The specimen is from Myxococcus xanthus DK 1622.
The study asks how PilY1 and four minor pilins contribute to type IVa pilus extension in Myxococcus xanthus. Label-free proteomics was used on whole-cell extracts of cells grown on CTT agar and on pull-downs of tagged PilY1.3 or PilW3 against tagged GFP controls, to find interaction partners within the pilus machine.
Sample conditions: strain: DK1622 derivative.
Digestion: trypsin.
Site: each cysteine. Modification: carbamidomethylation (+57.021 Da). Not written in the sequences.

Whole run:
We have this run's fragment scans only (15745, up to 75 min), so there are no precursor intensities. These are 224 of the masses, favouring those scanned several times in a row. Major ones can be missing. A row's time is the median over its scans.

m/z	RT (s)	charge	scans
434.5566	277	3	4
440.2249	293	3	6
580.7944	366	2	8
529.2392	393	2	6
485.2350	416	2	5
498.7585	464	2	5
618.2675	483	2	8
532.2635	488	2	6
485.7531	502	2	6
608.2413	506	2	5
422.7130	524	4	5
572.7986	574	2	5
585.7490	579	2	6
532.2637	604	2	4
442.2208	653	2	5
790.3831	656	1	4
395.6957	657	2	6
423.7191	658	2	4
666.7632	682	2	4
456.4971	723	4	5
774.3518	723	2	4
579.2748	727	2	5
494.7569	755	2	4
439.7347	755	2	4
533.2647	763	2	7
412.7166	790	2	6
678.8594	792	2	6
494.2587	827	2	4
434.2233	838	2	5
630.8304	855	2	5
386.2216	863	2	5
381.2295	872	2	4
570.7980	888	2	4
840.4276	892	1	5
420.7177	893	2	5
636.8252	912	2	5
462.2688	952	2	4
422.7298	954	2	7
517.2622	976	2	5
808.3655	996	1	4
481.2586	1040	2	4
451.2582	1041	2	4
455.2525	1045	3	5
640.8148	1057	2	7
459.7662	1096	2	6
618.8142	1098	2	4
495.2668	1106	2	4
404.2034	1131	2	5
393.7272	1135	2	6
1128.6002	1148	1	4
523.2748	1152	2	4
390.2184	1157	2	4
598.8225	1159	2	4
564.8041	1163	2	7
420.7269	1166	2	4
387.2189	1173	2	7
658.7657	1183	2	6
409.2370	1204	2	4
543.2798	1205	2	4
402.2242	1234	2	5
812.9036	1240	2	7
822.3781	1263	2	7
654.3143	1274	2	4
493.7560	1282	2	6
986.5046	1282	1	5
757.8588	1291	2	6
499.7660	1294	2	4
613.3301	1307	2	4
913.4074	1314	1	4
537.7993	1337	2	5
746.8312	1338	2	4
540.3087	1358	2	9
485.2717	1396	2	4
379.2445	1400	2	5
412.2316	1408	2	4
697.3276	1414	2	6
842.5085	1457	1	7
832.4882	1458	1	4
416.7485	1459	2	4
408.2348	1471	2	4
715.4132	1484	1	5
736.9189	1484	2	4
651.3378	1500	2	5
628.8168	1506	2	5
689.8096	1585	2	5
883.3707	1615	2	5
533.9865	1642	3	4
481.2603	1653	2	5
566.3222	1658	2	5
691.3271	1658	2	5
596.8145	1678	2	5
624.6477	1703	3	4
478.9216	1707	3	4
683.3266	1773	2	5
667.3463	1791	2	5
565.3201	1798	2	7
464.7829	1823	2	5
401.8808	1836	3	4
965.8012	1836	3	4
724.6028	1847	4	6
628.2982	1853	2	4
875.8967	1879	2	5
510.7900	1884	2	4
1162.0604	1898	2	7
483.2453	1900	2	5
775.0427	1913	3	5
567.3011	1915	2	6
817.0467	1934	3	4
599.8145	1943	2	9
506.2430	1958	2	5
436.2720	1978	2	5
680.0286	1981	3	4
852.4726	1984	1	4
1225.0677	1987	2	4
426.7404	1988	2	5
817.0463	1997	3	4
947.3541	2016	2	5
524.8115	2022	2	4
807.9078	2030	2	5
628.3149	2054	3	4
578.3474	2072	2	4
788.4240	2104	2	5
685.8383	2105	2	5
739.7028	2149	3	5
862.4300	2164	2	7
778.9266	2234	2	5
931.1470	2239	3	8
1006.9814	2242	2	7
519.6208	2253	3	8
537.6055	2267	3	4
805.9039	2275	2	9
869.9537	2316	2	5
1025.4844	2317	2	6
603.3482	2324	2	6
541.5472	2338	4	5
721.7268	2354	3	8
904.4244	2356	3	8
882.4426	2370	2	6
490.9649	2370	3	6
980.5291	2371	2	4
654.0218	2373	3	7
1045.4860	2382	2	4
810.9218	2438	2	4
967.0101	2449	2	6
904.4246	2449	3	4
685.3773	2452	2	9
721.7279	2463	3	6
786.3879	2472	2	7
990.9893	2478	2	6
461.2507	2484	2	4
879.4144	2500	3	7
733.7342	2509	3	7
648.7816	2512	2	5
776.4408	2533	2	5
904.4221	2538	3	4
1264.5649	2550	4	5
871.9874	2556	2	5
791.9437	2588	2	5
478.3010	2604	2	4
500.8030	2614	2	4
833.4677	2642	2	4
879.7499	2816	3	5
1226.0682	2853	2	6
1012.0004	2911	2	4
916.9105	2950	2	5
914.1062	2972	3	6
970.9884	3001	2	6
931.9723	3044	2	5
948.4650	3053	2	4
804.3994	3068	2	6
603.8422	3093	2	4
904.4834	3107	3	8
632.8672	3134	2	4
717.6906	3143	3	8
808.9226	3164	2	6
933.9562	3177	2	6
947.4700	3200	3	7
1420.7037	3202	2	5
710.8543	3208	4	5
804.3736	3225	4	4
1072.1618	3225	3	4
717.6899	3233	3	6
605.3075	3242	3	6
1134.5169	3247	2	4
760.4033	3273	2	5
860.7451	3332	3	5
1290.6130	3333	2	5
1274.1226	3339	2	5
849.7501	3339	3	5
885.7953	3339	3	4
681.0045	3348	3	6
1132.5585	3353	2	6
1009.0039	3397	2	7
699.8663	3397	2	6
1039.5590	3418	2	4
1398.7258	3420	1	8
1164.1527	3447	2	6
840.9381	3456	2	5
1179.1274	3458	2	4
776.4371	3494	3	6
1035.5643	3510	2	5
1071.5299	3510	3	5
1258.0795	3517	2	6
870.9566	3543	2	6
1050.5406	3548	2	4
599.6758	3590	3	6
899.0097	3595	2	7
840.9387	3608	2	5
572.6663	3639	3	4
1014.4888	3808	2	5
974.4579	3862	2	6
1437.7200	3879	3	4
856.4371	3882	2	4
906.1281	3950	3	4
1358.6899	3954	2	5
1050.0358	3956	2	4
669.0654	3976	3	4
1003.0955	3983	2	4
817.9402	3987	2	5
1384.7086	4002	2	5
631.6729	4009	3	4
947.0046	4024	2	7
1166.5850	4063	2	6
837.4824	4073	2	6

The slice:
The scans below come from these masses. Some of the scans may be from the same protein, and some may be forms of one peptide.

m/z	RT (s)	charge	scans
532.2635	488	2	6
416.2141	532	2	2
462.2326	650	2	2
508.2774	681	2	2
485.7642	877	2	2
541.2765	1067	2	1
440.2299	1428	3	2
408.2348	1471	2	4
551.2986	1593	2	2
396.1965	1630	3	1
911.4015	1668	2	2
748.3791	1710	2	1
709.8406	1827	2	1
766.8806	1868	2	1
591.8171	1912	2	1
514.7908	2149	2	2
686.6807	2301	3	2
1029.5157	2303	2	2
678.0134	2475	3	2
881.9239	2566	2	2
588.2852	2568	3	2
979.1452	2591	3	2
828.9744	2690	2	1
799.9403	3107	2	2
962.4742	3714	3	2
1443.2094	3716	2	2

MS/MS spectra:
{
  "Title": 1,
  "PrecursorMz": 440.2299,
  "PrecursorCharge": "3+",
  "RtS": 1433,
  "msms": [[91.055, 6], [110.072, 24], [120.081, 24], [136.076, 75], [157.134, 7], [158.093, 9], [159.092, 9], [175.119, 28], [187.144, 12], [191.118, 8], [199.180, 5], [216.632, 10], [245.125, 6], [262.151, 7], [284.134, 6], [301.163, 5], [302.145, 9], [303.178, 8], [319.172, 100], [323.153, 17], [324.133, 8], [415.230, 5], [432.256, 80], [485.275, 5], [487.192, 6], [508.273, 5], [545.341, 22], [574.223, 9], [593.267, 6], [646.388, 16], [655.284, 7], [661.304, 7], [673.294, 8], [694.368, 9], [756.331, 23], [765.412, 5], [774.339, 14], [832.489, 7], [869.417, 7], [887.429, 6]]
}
Ranking:
  YGEHSVTLLGSR (confidence 0.99)
Fragment ions: 175.119: y1; 262.151: y2; 319.172: y3; 432.256: y4; 216.632: y4++; 545.341: y5; 646.388: y6; 832.489: y8; 485.275: y9++; 487.192: b4; 574.223: b5; 673.294: b6; 774.339: b7; 887.429: b8; 158.093: y1-NH3; 245.125: y2-NH3; 301.163: y3-H2O; 302.145: y3-NH3; 415.230: y4-NH3; 655.284: b6-H2O; 756.331: b7-H2O; 869.417: b8-H2O; 324.133: int(GEH); 110.072: imm H; 136.076: imm Y

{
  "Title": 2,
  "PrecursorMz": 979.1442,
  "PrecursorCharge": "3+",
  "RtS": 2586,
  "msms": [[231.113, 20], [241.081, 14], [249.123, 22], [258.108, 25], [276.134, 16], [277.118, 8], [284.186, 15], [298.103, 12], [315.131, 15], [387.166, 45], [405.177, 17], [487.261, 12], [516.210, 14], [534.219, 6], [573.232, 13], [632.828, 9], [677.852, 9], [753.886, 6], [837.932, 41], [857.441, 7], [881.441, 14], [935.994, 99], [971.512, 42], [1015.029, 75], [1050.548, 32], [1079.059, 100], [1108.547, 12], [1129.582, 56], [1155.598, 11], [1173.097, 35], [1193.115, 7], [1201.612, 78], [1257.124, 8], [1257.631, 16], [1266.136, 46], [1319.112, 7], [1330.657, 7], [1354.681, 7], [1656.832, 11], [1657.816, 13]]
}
Ranking:
  EFQEGSTGASAPVPALERPLGPGAYYDR (confidence 0.99)
Fragment ions: 1108.547: y10; 632.828: y11++; 753.886: y13++; 837.932: y15++; 935.994: y17++; 971.512: y18++; 1015.029: y19++; 1050.548: y20++; 1079.059: y21++; 1129.582: y22++; 1173.097: y23++; 1201.612: y24++; 1266.136: y25++; 277.118: b2; 405.177: b3; 534.219: b4; 1257.124: y25-H2O++; 387.166: b3-H2O; 516.210: b4-H2O; 573.232: b5-H2O; 249.123: a2; 258.108: int(QE); 276.134: int(FQ); 315.131: int(QEG); 1257.631: y25-H2O++ M+1

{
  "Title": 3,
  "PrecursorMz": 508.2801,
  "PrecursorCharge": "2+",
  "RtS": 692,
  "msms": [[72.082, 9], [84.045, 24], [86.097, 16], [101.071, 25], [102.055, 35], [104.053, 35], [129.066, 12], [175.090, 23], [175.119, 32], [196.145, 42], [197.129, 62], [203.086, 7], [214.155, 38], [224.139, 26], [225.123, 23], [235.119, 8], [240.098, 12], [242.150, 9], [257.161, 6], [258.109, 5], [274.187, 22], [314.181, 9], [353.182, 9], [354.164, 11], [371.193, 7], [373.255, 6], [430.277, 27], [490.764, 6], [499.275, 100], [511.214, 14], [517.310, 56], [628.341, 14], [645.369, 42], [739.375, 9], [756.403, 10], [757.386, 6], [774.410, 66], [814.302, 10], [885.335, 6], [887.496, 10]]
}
Ranking:
  QLEQSGVVR (confidence 0.99)
Fragment ions: 175.119: y1; 274.187: y2; 373.255: y3; 430.277: y4; 517.310: y5; 645.369: y6; 774.410: y7; 887.496: y8; 242.150: b2; 371.193: b3; 257.161: y2-NH3; 628.341: y6-NH3; 314.181: y6-H2O++; 756.403: y7-H2O; 757.386: y7-NH3; 224.139: b2-H2O; 225.123: b2-NH3; 353.182: b3-H2O; 354.164: b3-NH3; 101.071: a1; 214.155: a2; 499.275: prec-H2O++; 240.098: int(EQ-H2O); 258.109: int(EQ); 72.082: imm V; 84.045: imm E-H2O; 86.097: imm L/I; 102.055: imm E

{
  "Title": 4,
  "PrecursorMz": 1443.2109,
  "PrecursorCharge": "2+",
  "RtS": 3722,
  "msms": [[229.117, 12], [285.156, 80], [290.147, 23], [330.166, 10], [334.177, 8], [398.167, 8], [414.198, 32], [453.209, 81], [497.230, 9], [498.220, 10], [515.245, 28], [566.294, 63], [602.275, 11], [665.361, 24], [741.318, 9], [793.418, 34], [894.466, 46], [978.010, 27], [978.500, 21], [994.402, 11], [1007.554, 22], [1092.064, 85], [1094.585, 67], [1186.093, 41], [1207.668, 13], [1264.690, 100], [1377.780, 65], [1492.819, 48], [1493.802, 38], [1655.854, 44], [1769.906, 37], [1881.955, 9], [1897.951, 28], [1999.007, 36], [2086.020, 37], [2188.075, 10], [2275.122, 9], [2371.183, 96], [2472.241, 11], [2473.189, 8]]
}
Ranking:
  NAVETPSTSTQNYDLGLSLTQVIYDR (confidence 0.99)
Fragment ions: 290.147: y2; 453.209: y3; 566.294: y4; 665.361: y5; 793.418: y6; 894.466: y7; 1007.554: y8; 1094.585: y9; 1207.668: y10; 1264.690: y11; 1377.780: y12; 1655.854: y14; 1769.906: y15; 1897.951: y16; 1999.007: y17; 2371.183: y21; 1186.093: y21++; 2472.241: y22; 285.156: b3; 414.198: b4; 515.245: b5; 497.230: b5-H2O; 498.220: b5-NH3; 229.117: int(VE); 330.166: int(VET); 602.275: int(PSTSTQ)

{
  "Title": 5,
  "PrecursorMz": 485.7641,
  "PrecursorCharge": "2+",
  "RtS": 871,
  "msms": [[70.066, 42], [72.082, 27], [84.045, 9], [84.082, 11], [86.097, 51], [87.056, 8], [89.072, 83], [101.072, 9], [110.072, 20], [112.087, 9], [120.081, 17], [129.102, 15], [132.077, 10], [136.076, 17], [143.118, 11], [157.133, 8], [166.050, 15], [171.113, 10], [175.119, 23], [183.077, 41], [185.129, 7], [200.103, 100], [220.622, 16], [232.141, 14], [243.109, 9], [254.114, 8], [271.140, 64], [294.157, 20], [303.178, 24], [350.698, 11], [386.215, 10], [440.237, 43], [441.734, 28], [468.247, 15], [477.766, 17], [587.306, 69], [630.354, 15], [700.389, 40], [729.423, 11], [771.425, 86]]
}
Ranking:
  AQALFHAGR (confidence 0.99)
Fragment ions: 175.119: y1; 232.141: y2; 303.178: y3; 440.237: y4; 220.622: y4++; 587.306: y5; 294.157: y5++; 700.389: y6; 350.698: y6++; 771.425: y7; 386.215: y7++; 200.103: b2; 271.140: b3; 441.734: y8-NH3++; 183.077: b2-NH3; 254.114: b3-NH3; 157.133: int(AL-CO); 185.129: int(AL); 84.045: imm Q-NH3; 86.097: imm L/I; 101.072: imm Q; 110.072: imm H; 112.087: imm R-NH3; 120.081: imm F

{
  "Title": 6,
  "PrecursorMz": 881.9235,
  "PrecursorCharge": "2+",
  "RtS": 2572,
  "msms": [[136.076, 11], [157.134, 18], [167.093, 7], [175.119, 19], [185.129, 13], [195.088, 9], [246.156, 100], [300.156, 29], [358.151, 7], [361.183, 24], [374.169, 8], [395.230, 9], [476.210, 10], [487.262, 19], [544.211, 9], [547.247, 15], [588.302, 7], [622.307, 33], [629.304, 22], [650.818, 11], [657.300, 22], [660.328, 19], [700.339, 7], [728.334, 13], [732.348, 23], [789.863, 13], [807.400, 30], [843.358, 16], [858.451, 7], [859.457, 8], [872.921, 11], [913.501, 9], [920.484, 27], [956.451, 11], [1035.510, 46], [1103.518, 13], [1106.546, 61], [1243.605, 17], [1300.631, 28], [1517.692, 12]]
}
Ranking:
  ALDYGHADLFLADDAR (confidence 0.99)
Fragment ions: 175.119: y1; 246.156: y2; 361.183: y3; 476.210: y4; 547.247: y5; 660.328: y6; 807.400: y7; 920.484: y8; 1035.510: y9; 1106.546: y10; 1243.605: y11; 622.307: y11++; 1300.631: y12; 650.818: y12++; 732.348: y13++; 789.863: y14++; 185.129: b2; 300.156: b3; 657.300: b6; 728.334: b7; 843.358: b8; 956.451: b9; 1103.518: b10; 1517.692: b14; 157.134: a2; 629.304: a6; 700.339: a7; 872.921: prec-H2O++; 167.093: int(GH-CO); 195.088: int(GH); 358.151: int(YGH); 136.076: imm Y

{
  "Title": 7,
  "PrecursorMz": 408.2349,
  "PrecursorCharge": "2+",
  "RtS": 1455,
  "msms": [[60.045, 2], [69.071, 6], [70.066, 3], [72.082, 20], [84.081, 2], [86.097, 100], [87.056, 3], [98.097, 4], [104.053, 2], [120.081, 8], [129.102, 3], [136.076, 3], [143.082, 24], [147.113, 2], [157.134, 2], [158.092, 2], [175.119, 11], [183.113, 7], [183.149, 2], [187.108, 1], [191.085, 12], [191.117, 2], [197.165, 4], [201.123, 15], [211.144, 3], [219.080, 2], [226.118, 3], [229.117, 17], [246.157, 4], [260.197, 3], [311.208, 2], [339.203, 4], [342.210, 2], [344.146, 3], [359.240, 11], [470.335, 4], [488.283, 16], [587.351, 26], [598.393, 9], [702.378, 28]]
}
Ranking:
  IDVEIAR (confidence 0.80)
  LDVEALR (confidence 0.10)
  LDVELAR (confidence 0.05)
Fragment ions (first sequence): 175.119: y1; 246.157: y2; 359.240: y3; 488.283: y4; 587.351: y5; 702.378: y6; 229.117: b2; 158.092: y1-NH3; 342.210: y3-NH3; 201.123: a2; 344.146: int(DVE); 72.082: imm V; 86.097: imm L/I

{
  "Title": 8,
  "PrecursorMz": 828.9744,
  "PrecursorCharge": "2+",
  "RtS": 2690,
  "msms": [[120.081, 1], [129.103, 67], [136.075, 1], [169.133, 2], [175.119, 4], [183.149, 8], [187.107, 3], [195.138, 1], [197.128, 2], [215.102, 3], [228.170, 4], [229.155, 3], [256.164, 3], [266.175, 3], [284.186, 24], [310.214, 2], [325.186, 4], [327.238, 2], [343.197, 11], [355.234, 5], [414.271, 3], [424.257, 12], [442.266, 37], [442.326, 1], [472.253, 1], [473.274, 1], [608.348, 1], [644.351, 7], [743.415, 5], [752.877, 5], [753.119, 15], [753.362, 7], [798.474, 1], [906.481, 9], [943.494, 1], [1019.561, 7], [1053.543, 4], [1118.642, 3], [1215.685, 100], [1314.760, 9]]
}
Ranking:
  DVKVPVLYVGAAGGVGR (confidence 0.99)
Fragment ions: 175.119: y1; 644.351: y8; 743.415: y9; 906.481: y10; 1019.561: y11; 1118.642: y12; 1215.685: y13; 608.348: y13++; 1314.760: y14; 215.102: b2; 343.197: b3; 442.266: b4; 325.186: b3-H2O; 424.257: b4-H2O; 187.107: a2; 414.271: a4; 169.133: int(VP-CO); 197.128: int(VP); 228.170: int(VK); 310.214: int(PVL); 327.238: int(VKV); 473.274: int(PVLY); 136.075: imm Y

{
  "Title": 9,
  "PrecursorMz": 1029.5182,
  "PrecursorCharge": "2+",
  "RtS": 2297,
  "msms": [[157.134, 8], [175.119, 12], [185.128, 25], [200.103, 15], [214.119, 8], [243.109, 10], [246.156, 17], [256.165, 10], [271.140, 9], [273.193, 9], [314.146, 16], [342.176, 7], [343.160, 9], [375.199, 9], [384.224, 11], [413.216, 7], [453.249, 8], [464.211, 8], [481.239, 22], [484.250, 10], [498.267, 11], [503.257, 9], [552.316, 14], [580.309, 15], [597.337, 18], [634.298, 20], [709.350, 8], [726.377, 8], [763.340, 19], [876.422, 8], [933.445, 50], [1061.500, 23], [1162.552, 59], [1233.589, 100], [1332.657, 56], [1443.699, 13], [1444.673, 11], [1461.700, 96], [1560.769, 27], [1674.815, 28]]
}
Ranking:
  LAAQNVEVATQGLEMQEAR (confidence 0.99)
Fragment ions: 175.119: y1; 246.156: y2; 375.199: y3; 503.257: y4; 634.298: y5; 763.340: y6; 876.422: y7; 933.445: y8; 1061.500: y9; 1162.552: y10; 1233.589: y11; 1332.657: y12; 1461.700: y13; 1560.769: y14; 1674.815: y15; 185.128: b2; 256.165: b3; 384.224: b4; 498.267: b5; 597.337: b6; 726.377: b7; 1443.699: y13-H2O; 1444.673: y13-NH3; 481.239: b5-NH3; 580.309: b6-NH3; 709.350: b7-NH3; 157.134: a2; 200.103: int(AQ); 214.119: int(NV); 243.109: int(QN); 271.140: int(AAQ); 314.146: int(AQN); 342.176: int(QNV); 343.160: int(NVE); 413.216: int(AQNV)

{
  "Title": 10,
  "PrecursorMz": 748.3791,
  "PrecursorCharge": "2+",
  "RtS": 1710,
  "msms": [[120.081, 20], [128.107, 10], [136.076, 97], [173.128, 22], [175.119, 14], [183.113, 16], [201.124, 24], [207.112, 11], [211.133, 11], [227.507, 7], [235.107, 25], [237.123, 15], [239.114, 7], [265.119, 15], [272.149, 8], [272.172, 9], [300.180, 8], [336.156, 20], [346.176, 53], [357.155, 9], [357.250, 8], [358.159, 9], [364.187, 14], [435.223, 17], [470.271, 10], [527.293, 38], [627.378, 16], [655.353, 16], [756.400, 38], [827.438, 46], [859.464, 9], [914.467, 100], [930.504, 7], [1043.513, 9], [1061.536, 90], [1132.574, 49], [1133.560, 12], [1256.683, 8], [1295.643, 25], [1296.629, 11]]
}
Ranking:
  VTYAFSATQGPTPR (confidence 0.99)
Fragment ions: 175.119: y1; 272.172: y2; 470.271: y4; 527.293: y5; 655.353: y6; 756.400: y7; 827.438: y8; 914.467: y9; 1061.536: y10; 1132.574: y11; 1295.643: y12; 201.124: b2; 364.187: b3; 435.223: b4; 183.113: b2-H2O; 346.176: b3-H2O; 173.128: a2; 207.112: int(YA-CO); 235.107: int(YA); 237.123: int(TY-CO); 265.119: int(TY); 336.156: int(TYA); 120.081: imm F; 136.076: imm Y

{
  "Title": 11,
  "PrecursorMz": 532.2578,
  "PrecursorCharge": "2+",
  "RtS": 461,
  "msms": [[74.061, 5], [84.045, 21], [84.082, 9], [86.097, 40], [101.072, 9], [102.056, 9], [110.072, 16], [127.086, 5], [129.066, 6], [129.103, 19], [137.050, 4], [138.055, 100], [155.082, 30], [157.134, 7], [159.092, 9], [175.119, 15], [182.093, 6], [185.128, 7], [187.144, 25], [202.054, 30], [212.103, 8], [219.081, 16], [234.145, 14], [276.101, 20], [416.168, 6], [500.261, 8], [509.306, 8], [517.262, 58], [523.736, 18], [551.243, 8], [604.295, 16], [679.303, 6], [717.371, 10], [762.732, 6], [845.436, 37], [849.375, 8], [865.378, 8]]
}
Ranking:
  AM(+15.99)GALSPGESK (confidence 0.99)
Fragment ions: 234.145: y2; 517.262: y5; 604.295: y6; 717.371: y7; 845.436: y9; 219.081: b2; 276.101: b3; 129.103: y1-H2O; 155.082: b2-CH4SO; 212.103: b3-CH4SO; 500.261: prec-CH4SO++; 84.045: imm E-H2O; 84.082: imm K-NH3; 86.097: imm L/I; 102.056: imm E

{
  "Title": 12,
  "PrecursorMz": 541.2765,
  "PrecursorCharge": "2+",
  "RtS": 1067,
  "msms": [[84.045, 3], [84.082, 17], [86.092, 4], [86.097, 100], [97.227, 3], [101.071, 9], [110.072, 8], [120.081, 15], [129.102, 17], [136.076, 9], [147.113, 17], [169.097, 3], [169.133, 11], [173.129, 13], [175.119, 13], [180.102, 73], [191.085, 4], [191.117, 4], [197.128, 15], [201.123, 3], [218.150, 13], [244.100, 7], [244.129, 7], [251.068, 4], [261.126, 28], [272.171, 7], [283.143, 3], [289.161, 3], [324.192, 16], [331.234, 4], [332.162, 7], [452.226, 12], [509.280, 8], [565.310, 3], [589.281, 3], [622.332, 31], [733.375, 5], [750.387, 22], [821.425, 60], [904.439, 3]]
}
Ranking:
  LM(+15.99)AQGLYNR (confidence 0.99)
Fragment ions: 175.119: y1; 289.161: y2; 452.226: y3; 565.310: y4; 622.332: y5; 750.387: y6; 821.425: y7; 261.126: b2; 332.162: b3; 197.128: b2-CH4SO; 509.280: prec-CH4SO++; 84.045: imm Q-NH3; 86.097: imm L/I; 101.071: imm Q; 136.076: imm Y

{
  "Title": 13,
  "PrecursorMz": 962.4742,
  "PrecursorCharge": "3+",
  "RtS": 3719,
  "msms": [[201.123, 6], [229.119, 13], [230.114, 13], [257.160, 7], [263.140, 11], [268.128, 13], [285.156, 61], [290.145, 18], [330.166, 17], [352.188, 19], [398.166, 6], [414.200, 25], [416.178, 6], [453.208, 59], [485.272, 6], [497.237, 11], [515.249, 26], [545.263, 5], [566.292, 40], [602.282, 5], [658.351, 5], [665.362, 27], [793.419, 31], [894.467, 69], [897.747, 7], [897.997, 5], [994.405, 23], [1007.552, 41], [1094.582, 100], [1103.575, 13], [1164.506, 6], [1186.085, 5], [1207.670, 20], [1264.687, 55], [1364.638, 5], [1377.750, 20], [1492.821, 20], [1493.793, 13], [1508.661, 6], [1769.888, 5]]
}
The same neutral mass as scan 4, in a different charge state and at about the same time. Recurring here: scan 4's y6, y7, y8, y9, y10, y11, y15 and y21++.
Ranking:
  NAVETPSTSTQNYDLGLSLTQVIYDR (confidence 0.99)
Fragment ions: 290.145: y2; 453.208: y3; 566.292: y4; 665.362: y5; 793.419: y6; 894.467: y7; 1007.552: y8; 1094.582: y9; 1207.670: y10; 1264.687: y11; 1769.888: y15; 1186.085: y21++; 285.156: b3; 414.200: b4; 515.249: b5; 1508.661: b14; 268.128: b3-NH3; 497.237: b5-H2O; 257.160: a3; 201.123: int(LS); 229.119: int(VE); 230.114: int(TQ); 330.166: int(VET); 602.282: int(PSTSTQ)

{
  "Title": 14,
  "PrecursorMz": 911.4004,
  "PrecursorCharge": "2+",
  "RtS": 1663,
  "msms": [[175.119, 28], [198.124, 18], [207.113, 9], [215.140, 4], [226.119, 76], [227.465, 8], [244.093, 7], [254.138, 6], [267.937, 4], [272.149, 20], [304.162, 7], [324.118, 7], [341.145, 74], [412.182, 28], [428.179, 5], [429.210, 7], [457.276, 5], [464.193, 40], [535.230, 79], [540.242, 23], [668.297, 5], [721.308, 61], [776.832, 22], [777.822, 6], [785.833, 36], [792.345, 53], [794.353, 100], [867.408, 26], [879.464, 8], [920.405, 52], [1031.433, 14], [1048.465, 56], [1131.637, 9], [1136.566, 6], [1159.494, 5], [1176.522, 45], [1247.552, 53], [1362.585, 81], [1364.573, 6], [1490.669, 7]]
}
Ranking:
  FSPQDAQQQAWACER (confidence 0.99)
Fragment ions: 175.119: y1; 304.162: y2; 464.193: y3; 535.230: y4; 721.308: y5; 792.345: y6; 920.405: y7; 1048.465: y8; 1176.522: y9; 1247.552: y10; 1362.585: y11; 794.353: y13++; 1031.433: y8-NH3; 1159.494: y9-NH3; 785.833: y13-NH3++; 207.113: a2; 198.124: int(PQ-CO); 226.119: int(PQ); 244.093: int(QD); 341.145: int(PQD); 412.182: int(PQDA); 428.179: int(SPQD); 540.242: int(PQDAQ); 668.297: int(PQDAQQ)

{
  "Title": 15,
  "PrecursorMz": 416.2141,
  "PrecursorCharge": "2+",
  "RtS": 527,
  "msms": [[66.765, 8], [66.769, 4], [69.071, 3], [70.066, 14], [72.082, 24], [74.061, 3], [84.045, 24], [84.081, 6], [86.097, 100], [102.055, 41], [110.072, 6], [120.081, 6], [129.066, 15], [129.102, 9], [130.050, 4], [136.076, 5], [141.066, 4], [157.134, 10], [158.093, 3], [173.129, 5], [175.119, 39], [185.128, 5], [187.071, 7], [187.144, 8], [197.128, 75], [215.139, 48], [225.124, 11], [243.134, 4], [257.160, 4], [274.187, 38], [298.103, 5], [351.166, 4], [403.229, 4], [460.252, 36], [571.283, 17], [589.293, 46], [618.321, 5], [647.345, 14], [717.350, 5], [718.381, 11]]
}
Ranking:
  EIEGEVR (confidence 0.99)
Fragment ions: 175.119: y1; 274.187: y2; 403.229: y3; 460.252: y4; 589.293: y5; 243.134: b2; 158.093: y1-NH3; 257.160: y2-NH3; 571.283: y5-H2O; 225.124: b2-H2O; 102.055: a1; 215.139: a2; 187.071: int(EG); 72.082: imm V; 84.045: imm E-H2O; 86.097: imm L/I

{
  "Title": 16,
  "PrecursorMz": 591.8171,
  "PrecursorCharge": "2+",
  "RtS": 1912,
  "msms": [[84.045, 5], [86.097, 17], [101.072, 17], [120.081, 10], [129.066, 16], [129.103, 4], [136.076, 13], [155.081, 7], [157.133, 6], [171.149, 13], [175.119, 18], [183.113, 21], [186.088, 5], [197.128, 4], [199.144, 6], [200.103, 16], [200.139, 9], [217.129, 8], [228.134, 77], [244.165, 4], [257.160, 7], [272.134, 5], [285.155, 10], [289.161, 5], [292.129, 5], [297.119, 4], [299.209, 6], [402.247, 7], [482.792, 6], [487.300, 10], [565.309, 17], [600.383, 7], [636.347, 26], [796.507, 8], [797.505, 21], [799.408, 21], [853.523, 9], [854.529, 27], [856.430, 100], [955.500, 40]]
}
Ranking:
  GAVVGYAYLNR (confidence 0.99)
Fragment ions: 175.119: y1; 289.161: y2; 402.247: y3; 565.309: y4; 636.347: y5; 799.408: y6; 856.430: y7; 955.500: y8; 129.066: b2; 228.134: b3; 272.134: y2-NH3; 101.072: a2; 200.139: a3; 171.149: int(VV-CO); 199.144: int(VV); 292.129: int(GYA); 86.097: imm L/I; 136.076: imm Y

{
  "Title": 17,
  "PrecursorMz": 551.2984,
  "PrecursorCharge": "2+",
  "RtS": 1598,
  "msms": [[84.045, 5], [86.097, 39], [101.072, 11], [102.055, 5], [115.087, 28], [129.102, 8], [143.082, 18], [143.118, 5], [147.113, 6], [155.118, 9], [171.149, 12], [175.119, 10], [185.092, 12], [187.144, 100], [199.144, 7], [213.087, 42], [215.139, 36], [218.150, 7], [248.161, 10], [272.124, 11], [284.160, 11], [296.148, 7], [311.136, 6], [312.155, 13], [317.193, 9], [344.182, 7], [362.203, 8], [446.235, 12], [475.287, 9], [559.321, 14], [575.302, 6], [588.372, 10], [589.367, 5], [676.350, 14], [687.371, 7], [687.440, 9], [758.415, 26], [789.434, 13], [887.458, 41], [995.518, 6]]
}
Ranking:
  TLEAQLEAAR (confidence 0.99)
Fragment ions: 175.119: y1; 317.193: y3; 446.235: y4; 559.321: y5; 758.415: y7; 887.458: y8; 215.139: b2; 344.182: b3; 187.144: a2; 115.087: int(AA-CO); 143.082: int(AA); 272.124: int(EAA); 84.045: imm E-H2O; 86.097: imm L/I; 101.072: imm Q; 102.055: imm E

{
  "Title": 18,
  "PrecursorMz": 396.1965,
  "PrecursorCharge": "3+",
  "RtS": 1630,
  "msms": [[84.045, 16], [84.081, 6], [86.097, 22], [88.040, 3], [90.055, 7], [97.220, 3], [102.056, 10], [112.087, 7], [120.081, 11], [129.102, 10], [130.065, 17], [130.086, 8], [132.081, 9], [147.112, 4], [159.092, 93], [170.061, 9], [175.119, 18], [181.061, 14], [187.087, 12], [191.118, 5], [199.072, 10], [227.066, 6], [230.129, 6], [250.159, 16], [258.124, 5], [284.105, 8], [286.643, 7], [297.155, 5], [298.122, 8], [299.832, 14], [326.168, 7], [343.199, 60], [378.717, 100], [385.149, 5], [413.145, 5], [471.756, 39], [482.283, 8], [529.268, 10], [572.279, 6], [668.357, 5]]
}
Ranking:
  EDWAWRPAR (confidence 0.99)
Fragment ions: 175.119: y1; 250.159: y4++; 343.199: y5++; 378.717: y6++; 471.756: y7++; 529.268: y8++; 482.283: y4-NH3; 668.357: y5-NH3; 227.066: b2-H2O; 413.145: b3-H2O; 102.056: a1; 230.129: int(WA-CO); 258.124: int(WA); 84.045: imm E-H2O; 88.040: imm D; 112.087: imm R-NH3; 159.092: imm W

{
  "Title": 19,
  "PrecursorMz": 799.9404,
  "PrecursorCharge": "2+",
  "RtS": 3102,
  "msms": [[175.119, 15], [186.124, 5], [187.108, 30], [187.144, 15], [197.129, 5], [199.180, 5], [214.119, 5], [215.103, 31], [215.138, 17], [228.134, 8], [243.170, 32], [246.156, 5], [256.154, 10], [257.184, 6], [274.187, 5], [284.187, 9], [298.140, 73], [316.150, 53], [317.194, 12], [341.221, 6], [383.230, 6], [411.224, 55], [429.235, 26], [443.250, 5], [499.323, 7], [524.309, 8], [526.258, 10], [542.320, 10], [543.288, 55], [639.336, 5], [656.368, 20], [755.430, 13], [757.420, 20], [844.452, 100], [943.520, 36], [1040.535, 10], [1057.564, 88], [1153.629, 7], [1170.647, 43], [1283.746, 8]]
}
Ranking:
  DVTLLNVSTLPEAAR (confidence 0.99)
Fragment ions: 175.119: y1; 246.156: y2; 317.194: y3; 543.288: y5; 757.420: y7; 844.452: y8; 1057.564: y10; 1170.647: y11; 215.103: b2; 316.150: b3; 429.235: b4; 542.320: b5; 755.430: b7; 526.258: y5-NH3; 1040.535: y10-NH3; 298.140: b3-H2O; 411.224: b4-H2O; 524.309: b5-H2O; 639.336: b6-NH3; 187.108: a2; 186.124: int(NV-CO); 187.144: int(TL-CO); 197.129: int(TL-H2O); 214.119: int(NV); 215.138: int(TL); 228.134: int(LN); 341.221: int(LLN)

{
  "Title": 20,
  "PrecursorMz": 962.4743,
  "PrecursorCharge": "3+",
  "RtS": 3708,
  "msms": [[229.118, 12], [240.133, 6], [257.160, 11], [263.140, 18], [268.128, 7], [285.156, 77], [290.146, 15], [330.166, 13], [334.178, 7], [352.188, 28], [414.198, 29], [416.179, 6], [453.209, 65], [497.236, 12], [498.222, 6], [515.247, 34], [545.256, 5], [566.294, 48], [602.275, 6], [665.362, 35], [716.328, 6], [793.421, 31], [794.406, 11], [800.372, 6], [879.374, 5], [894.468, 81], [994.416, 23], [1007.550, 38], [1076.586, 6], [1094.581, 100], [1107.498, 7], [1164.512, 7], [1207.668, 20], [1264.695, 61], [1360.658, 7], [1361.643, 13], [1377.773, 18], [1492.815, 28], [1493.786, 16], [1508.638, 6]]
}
The same precursor as scan 13 and at about the same time. The peaks in common include scan 13's y4, y5, y6, y7, y8, y9, y10 and y11.
Ranking:
  NAVETPSTSTQNYDLGLSLTQVIYDR (confidence 0.99)
Fragment ions: 290.146: y2; 453.209: y3; 566.294: y4; 665.362: y5; 793.421: y6; 894.468: y7; 1007.550: y8; 1094.581: y9; 1207.668: y10; 1264.695: y11; 1377.773: y12; 285.156: b3; 414.198: b4; 515.247: b5; 800.372: b8; 1508.638: b14; 268.128: b3-NH3; 497.236: b5-H2O; 498.222: b5-NH3; 257.160: a3; 229.118: int(VE); 330.166: int(VET); 602.275: int(PSTSTQ)

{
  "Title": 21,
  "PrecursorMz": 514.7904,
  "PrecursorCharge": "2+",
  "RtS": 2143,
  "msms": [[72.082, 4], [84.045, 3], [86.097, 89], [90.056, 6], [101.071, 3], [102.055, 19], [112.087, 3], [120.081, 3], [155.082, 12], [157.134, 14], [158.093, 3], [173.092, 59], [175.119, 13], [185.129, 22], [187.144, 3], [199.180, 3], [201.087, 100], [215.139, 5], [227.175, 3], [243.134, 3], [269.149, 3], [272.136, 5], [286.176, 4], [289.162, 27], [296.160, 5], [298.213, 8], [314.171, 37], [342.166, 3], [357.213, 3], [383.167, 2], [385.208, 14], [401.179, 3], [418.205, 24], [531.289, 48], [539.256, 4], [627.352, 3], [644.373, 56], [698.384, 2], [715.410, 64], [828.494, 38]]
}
Ranking:
  AELALLENR (confidence 0.99)
Fragment ions: 175.119: y1; 289.162: y2; 418.205: y3; 531.289: y4; 644.373: y5; 715.410: y6; 828.494: y7; 201.087: b2; 314.171: b3; 385.208: b4; 158.093: y1-NH3; 272.136: y2-NH3; 401.179: y3-NH3; 627.352: y5-NH3; 698.384: y6-NH3; 296.160: b3-H2O; 173.092: a2; 286.176: a3; 357.213: a4; 157.134: int(LA-CO); 185.129: int(LA); 199.180: int(LL-CO); 215.139: int(EL-CO); 227.175: int(LL); 243.134: int(EL); 298.213: int(LAL); 84.045: imm E-H2O; 86.097: imm L/I; 102.055: imm E; 112.087: imm R-NH3

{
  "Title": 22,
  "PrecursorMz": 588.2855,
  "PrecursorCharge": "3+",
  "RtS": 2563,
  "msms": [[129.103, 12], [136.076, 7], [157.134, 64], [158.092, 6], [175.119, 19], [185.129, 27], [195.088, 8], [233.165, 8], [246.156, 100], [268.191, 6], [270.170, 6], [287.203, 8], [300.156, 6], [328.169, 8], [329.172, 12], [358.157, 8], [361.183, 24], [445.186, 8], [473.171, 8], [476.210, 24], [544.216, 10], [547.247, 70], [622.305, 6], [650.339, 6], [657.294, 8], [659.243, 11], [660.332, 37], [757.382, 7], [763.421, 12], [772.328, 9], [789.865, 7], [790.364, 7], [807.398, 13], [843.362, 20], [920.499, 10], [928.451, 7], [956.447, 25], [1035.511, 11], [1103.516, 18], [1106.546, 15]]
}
The same neutral mass as scan 6, at another charge and at about the same time. Shared peaks include scan 6's y4, y5, y6, y7, y9, y10, y11++ and y14++.
Ranking:
  ALDYGHADLFLADDAR (confidence 0.99)
Fragment ions: 175.119: y1; 246.156: y2; 361.183: y3; 476.210: y4; 547.247: y5; 660.332: y6; 807.398: y7; 1035.511: y9; 1106.546: y10; 622.305: y11++; 789.865: y14++; 185.129: b2; 300.156: b3; 657.294: b6; 843.362: b8; 956.447: b9; 1103.516: b10; 158.092: y1-NH3; 157.134: a2; 928.451: a9; 195.088: int(GH); 136.076: imm Y; 790.364: y14++ M+1

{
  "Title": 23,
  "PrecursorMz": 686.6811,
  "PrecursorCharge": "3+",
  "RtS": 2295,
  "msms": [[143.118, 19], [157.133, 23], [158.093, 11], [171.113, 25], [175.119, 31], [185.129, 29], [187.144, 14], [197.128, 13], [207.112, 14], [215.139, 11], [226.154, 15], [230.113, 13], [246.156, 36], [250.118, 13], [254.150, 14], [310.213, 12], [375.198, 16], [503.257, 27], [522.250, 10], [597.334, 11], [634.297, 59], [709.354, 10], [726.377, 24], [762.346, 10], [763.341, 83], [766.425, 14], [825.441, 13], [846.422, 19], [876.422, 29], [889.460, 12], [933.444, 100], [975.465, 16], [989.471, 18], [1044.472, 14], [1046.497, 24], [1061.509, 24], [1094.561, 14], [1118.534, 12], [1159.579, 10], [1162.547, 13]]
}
The same neutral mass as scan 9, at another charge and at about the same time. Recurring here: that scan's y3, y4, y5, y6, y7, y8, y9 and y10.
Ranking:
  LAAQNVEVATQGLEMQEAR (confidence 0.99)
Fragment ions: 175.119: y1; 246.156: y2; 375.198: y3; 503.257: y4; 634.297: y5; 763.341: y6; 876.422: y7; 933.444: y8; 1061.509: y9; 1162.547: y10; 185.129: b2; 597.334: b6; 726.377: b7; 825.441: b8; 158.093: y1-NH3; 1044.472: y9-NH3; 522.250: y9-H2O++; 709.354: b7-NH3; 157.133: a2; 143.118: int(VA-CO); 171.113: int(VA); 230.113: int(TQ)

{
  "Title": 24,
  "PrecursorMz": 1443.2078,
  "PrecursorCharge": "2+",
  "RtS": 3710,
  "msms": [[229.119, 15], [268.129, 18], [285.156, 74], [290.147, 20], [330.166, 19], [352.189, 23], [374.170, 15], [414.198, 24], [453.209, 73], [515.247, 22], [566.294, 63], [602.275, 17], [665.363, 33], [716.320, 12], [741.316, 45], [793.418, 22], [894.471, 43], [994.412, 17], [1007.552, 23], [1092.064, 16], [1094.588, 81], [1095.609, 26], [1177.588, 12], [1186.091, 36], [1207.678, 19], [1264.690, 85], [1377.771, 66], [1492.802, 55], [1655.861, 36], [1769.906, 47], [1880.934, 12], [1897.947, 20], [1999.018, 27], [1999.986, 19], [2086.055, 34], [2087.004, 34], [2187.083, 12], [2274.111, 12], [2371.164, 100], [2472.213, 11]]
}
The same neutral mass as scan 20, at another charge and at about the same time. The peaks in common include scan 20's y5, y6, y7, y8, y9, y10, y11 and y12.
Ranking:
  NAVETPSTSTQNYDLGLSLTQVIYDR (confidence 0.99)
Fragment ions: 290.147: y2; 453.209: y3; 566.294: y4; 665.363: y5; 793.418: y6; 894.471: y7; 1007.552: y8; 1094.588: y9; 1207.678: y10; 1264.690: y11; 1377.771: y12; 1492.802: y13; 1655.861: y14; 1769.906: y15; 1897.947: y16; 1999.018: y17; 2086.055: y18; 2187.083: y19; 2274.111: y20; 2371.164: y21; 1186.091: y21++; 2472.213: y22; 285.156: b3; 414.198: b4; 515.247: b5; 1880.934: y16-NH3; 1177.588: y21-NH3++; 268.129: b3-NH3; 229.119: int(VE); 330.166: int(VET); 602.275: int(PSTSTQ)

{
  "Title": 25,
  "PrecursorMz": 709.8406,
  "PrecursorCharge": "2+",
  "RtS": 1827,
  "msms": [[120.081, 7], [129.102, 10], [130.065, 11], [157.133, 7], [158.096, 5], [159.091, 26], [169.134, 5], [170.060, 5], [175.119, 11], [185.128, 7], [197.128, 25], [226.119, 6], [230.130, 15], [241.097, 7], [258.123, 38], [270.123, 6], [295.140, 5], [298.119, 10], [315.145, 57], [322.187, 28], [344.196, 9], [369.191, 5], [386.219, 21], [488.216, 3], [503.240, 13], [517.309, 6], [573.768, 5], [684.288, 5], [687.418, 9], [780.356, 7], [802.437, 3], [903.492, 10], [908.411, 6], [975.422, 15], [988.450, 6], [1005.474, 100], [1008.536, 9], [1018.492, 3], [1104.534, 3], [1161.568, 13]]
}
Ranking:
  WAGVPQNTQDFR (confidence 0.90)
Fragment ions: 175.119: y1; 322.187: y2; 780.356: y6; 908.411: y7; 1005.474: y8; 503.240: y8++; 1104.534: y9; 1161.568: y10; 258.123: b2; 315.145: b3; 988.450: y8-NH3; 230.130: a2; 169.134: int(VP-CO); 197.128: int(VP); 226.119: int(PQ); 120.081: imm F; 159.091: imm W

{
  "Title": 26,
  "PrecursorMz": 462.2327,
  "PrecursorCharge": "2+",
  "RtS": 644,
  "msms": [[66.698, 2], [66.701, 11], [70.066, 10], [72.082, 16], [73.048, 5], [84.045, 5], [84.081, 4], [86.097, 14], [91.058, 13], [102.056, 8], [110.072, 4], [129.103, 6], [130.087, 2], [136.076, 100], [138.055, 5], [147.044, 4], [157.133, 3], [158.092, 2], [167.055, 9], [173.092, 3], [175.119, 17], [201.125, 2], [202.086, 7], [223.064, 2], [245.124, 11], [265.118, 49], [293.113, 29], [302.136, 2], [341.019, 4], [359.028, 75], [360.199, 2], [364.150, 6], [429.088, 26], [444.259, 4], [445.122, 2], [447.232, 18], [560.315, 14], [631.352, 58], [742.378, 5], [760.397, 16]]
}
Ranking:
  YEALSNAR (confidence 0.99)
Fragment ions: 175.119: y1; 360.199: y3; 447.232: y4; 560.315: y5; 631.352: y6; 760.397: y7; 293.113: b2; 364.150: b3; 158.092: y1-NH3; 742.378: y7-H2O; 265.118: a2; 201.125: int(LS); 84.045: imm E-H2O; 86.097: imm L/I; 102.056: imm E; 136.076: imm Y

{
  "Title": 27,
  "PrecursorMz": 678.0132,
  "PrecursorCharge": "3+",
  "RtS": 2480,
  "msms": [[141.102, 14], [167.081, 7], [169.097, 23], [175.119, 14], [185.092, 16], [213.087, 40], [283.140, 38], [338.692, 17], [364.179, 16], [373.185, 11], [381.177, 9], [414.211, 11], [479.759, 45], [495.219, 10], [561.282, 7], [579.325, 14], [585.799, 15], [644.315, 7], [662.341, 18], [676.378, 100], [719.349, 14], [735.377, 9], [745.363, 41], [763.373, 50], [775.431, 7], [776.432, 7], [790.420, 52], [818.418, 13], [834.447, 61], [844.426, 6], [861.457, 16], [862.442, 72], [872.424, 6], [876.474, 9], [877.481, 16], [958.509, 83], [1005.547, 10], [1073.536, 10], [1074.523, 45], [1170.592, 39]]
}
Ranking:
  RQEFTTVPDPANPGSFIR (confidence 0.99)
Fragment ions: 175.119: y1; 579.325: y5; 676.378: y6; 338.692: y6++; 790.420: y7; 861.457: y8; 958.509: y9; 479.759: y9++; 1073.536: y10; 1170.592: y11; 585.799: y11++; 414.211: b3; 561.282: b4; 763.373: b6; 862.442: b7; 1074.523: b9; 644.315: b5-H2O; 745.363: b6-H2O; 373.185: b6-H2O++; 844.426: b7-H2O; 735.377: a6; 834.447: a7; 141.102: int(PA-CO); 169.097: int(PA); 185.092: int(PD-CO); 213.087: int(PD); 283.140: int(PAN); 381.177: int(PDPA); 495.219: int(PDPAN)

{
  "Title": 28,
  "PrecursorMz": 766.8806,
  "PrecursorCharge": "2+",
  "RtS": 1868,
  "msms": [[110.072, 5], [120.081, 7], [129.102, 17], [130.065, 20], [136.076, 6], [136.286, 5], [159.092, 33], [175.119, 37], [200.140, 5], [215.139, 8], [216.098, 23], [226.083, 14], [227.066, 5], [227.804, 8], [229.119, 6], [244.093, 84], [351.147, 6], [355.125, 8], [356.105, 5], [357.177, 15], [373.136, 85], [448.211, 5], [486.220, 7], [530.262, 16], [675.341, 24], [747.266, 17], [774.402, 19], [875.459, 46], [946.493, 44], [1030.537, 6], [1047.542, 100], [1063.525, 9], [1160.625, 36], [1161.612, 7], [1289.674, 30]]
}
Ranking:
  NEEITATVNLGTDR (confidence 0.99)
Fragment ions: 175.119: y1; 448.211: y4; 675.341: y6; 774.402: y7; 875.459: y8; 946.493: y9; 1047.542: y10; 1160.625: y11; 1289.674: y12; 244.093: b2; 373.136: b3; 486.220: b4; 226.083: b2-H2O; 227.066: b2-NH3; 355.125: b3-H2O; 356.105: b3-NH3; 216.098: a2; 215.139: int(IT)

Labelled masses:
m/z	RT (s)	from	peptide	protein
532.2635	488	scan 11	AM(+15.99)GALSPGESK	Outer membrane efflux protein (Q1D4S2)
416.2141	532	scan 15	EIEGEVR	Outer membrane efflux protein (Q1D4S2)
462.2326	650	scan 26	YEALSNAR	Lipoprotein (Q1D8A9)
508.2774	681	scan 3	QLEQSGVVR	Outer membrane efflux protein (Q1D4S2)
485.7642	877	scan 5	AQALFHAGR	Outer membrane efflux protein (Q1D4S2)
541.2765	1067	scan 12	LM(+15.99)AQGLYNR	Outer membrane efflux protein (Q1D4S2)
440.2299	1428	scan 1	YGEHSVTLLGSR	Lipoprotein (Q1D8A9)
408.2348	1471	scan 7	IDVEIAR (I or L uncertain)	Outer membrane efflux protein (Q1D4S2)
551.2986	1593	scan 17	TLEAQLEAAR	Outer membrane efflux protein (Q1D4S2)
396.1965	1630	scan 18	EDWAWRPAR	Lipoprotein (Q1D8A9)
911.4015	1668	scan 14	FSPQDAQQQAWACER	Lipoprotein (Q1D8A9)
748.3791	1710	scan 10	VTYAFSATQGPTPR	Lipoprotein (Q1D8L4)
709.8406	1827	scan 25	WAGVPQNTQDFR	Lipoprotein (Q1D8A9)
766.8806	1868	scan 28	NEEITATVNLGTDR	Outer membrane efflux protein (Q1D4S2)
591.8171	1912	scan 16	GAVVGYAYLNR	Lipoprotein (Q1D8A9)
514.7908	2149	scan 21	AELALLENR	Outer membrane efflux protein (Q1D4S2)
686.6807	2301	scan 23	LAAQNVEVATQGLEMQEAR	Outer membrane efflux protein (Q1D4S2)
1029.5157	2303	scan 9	LAAQNVEVATQGLEMQEAR	Outer membrane efflux protein (Q1D4S2)
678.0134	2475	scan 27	RQEFTTVPDPANPGSFIR	Outer membrane efflux protein (Q1D4S2)
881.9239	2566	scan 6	ALDYGHADLFLADDAR	Lipoprotein (Q1D8A9)
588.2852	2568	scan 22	ALDYGHADLFLADDAR	Lipoprotein (Q1D8A9)
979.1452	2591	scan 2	EFQEGSTGASAPVPALERPLGPGAYYDR	Lipoprotein (Q1D8L4)
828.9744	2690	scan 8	DVKVPVLYVGAAGGVGR	Lipoprotein (Q1D8A9)
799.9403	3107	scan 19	DVTLLNVSTLPEAAR	Lipoprotein (Q1D8A9)
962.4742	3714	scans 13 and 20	NAVETPSTSTQNYDLGLSLTQVIYDR	Outer membrane efflux protein (Q1D4S2)
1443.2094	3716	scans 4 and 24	NAVETPSTSTQNYDLGLSLTQVIYDR	Outer membrane efflux protein (Q1D4S2)

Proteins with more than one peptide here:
- Scans 1, 6, 8, 14, 16, 18, 19, 22, 25 and 26: 9 peptides of Lipoprotein (MXAN_2903, Q1D8A9). These scans cover residues 168-176, 228-239, 282-292, 315-337 and 472-531 of its 545 residues.
- Scans 2 and 10: 2 peptides of Lipoprotein (MXAN_2792, Q1D8L4). These scans cover residues 60-73 and 208-235 of its 392 residues.
- Scans 3, 4, 5, 7, 9, 11, 12, 13, 15, 17, 20, 21, 23, 24, 27 and 28: 12 peptides of Outer membrane efflux protein (MXAN_4176, Q1D4S2). These scans cover residues 75-118, 123-131, 180-188, 192-205, 291-299, 357-363, 368-396, 417-432 and 438-448 of its 448 residues.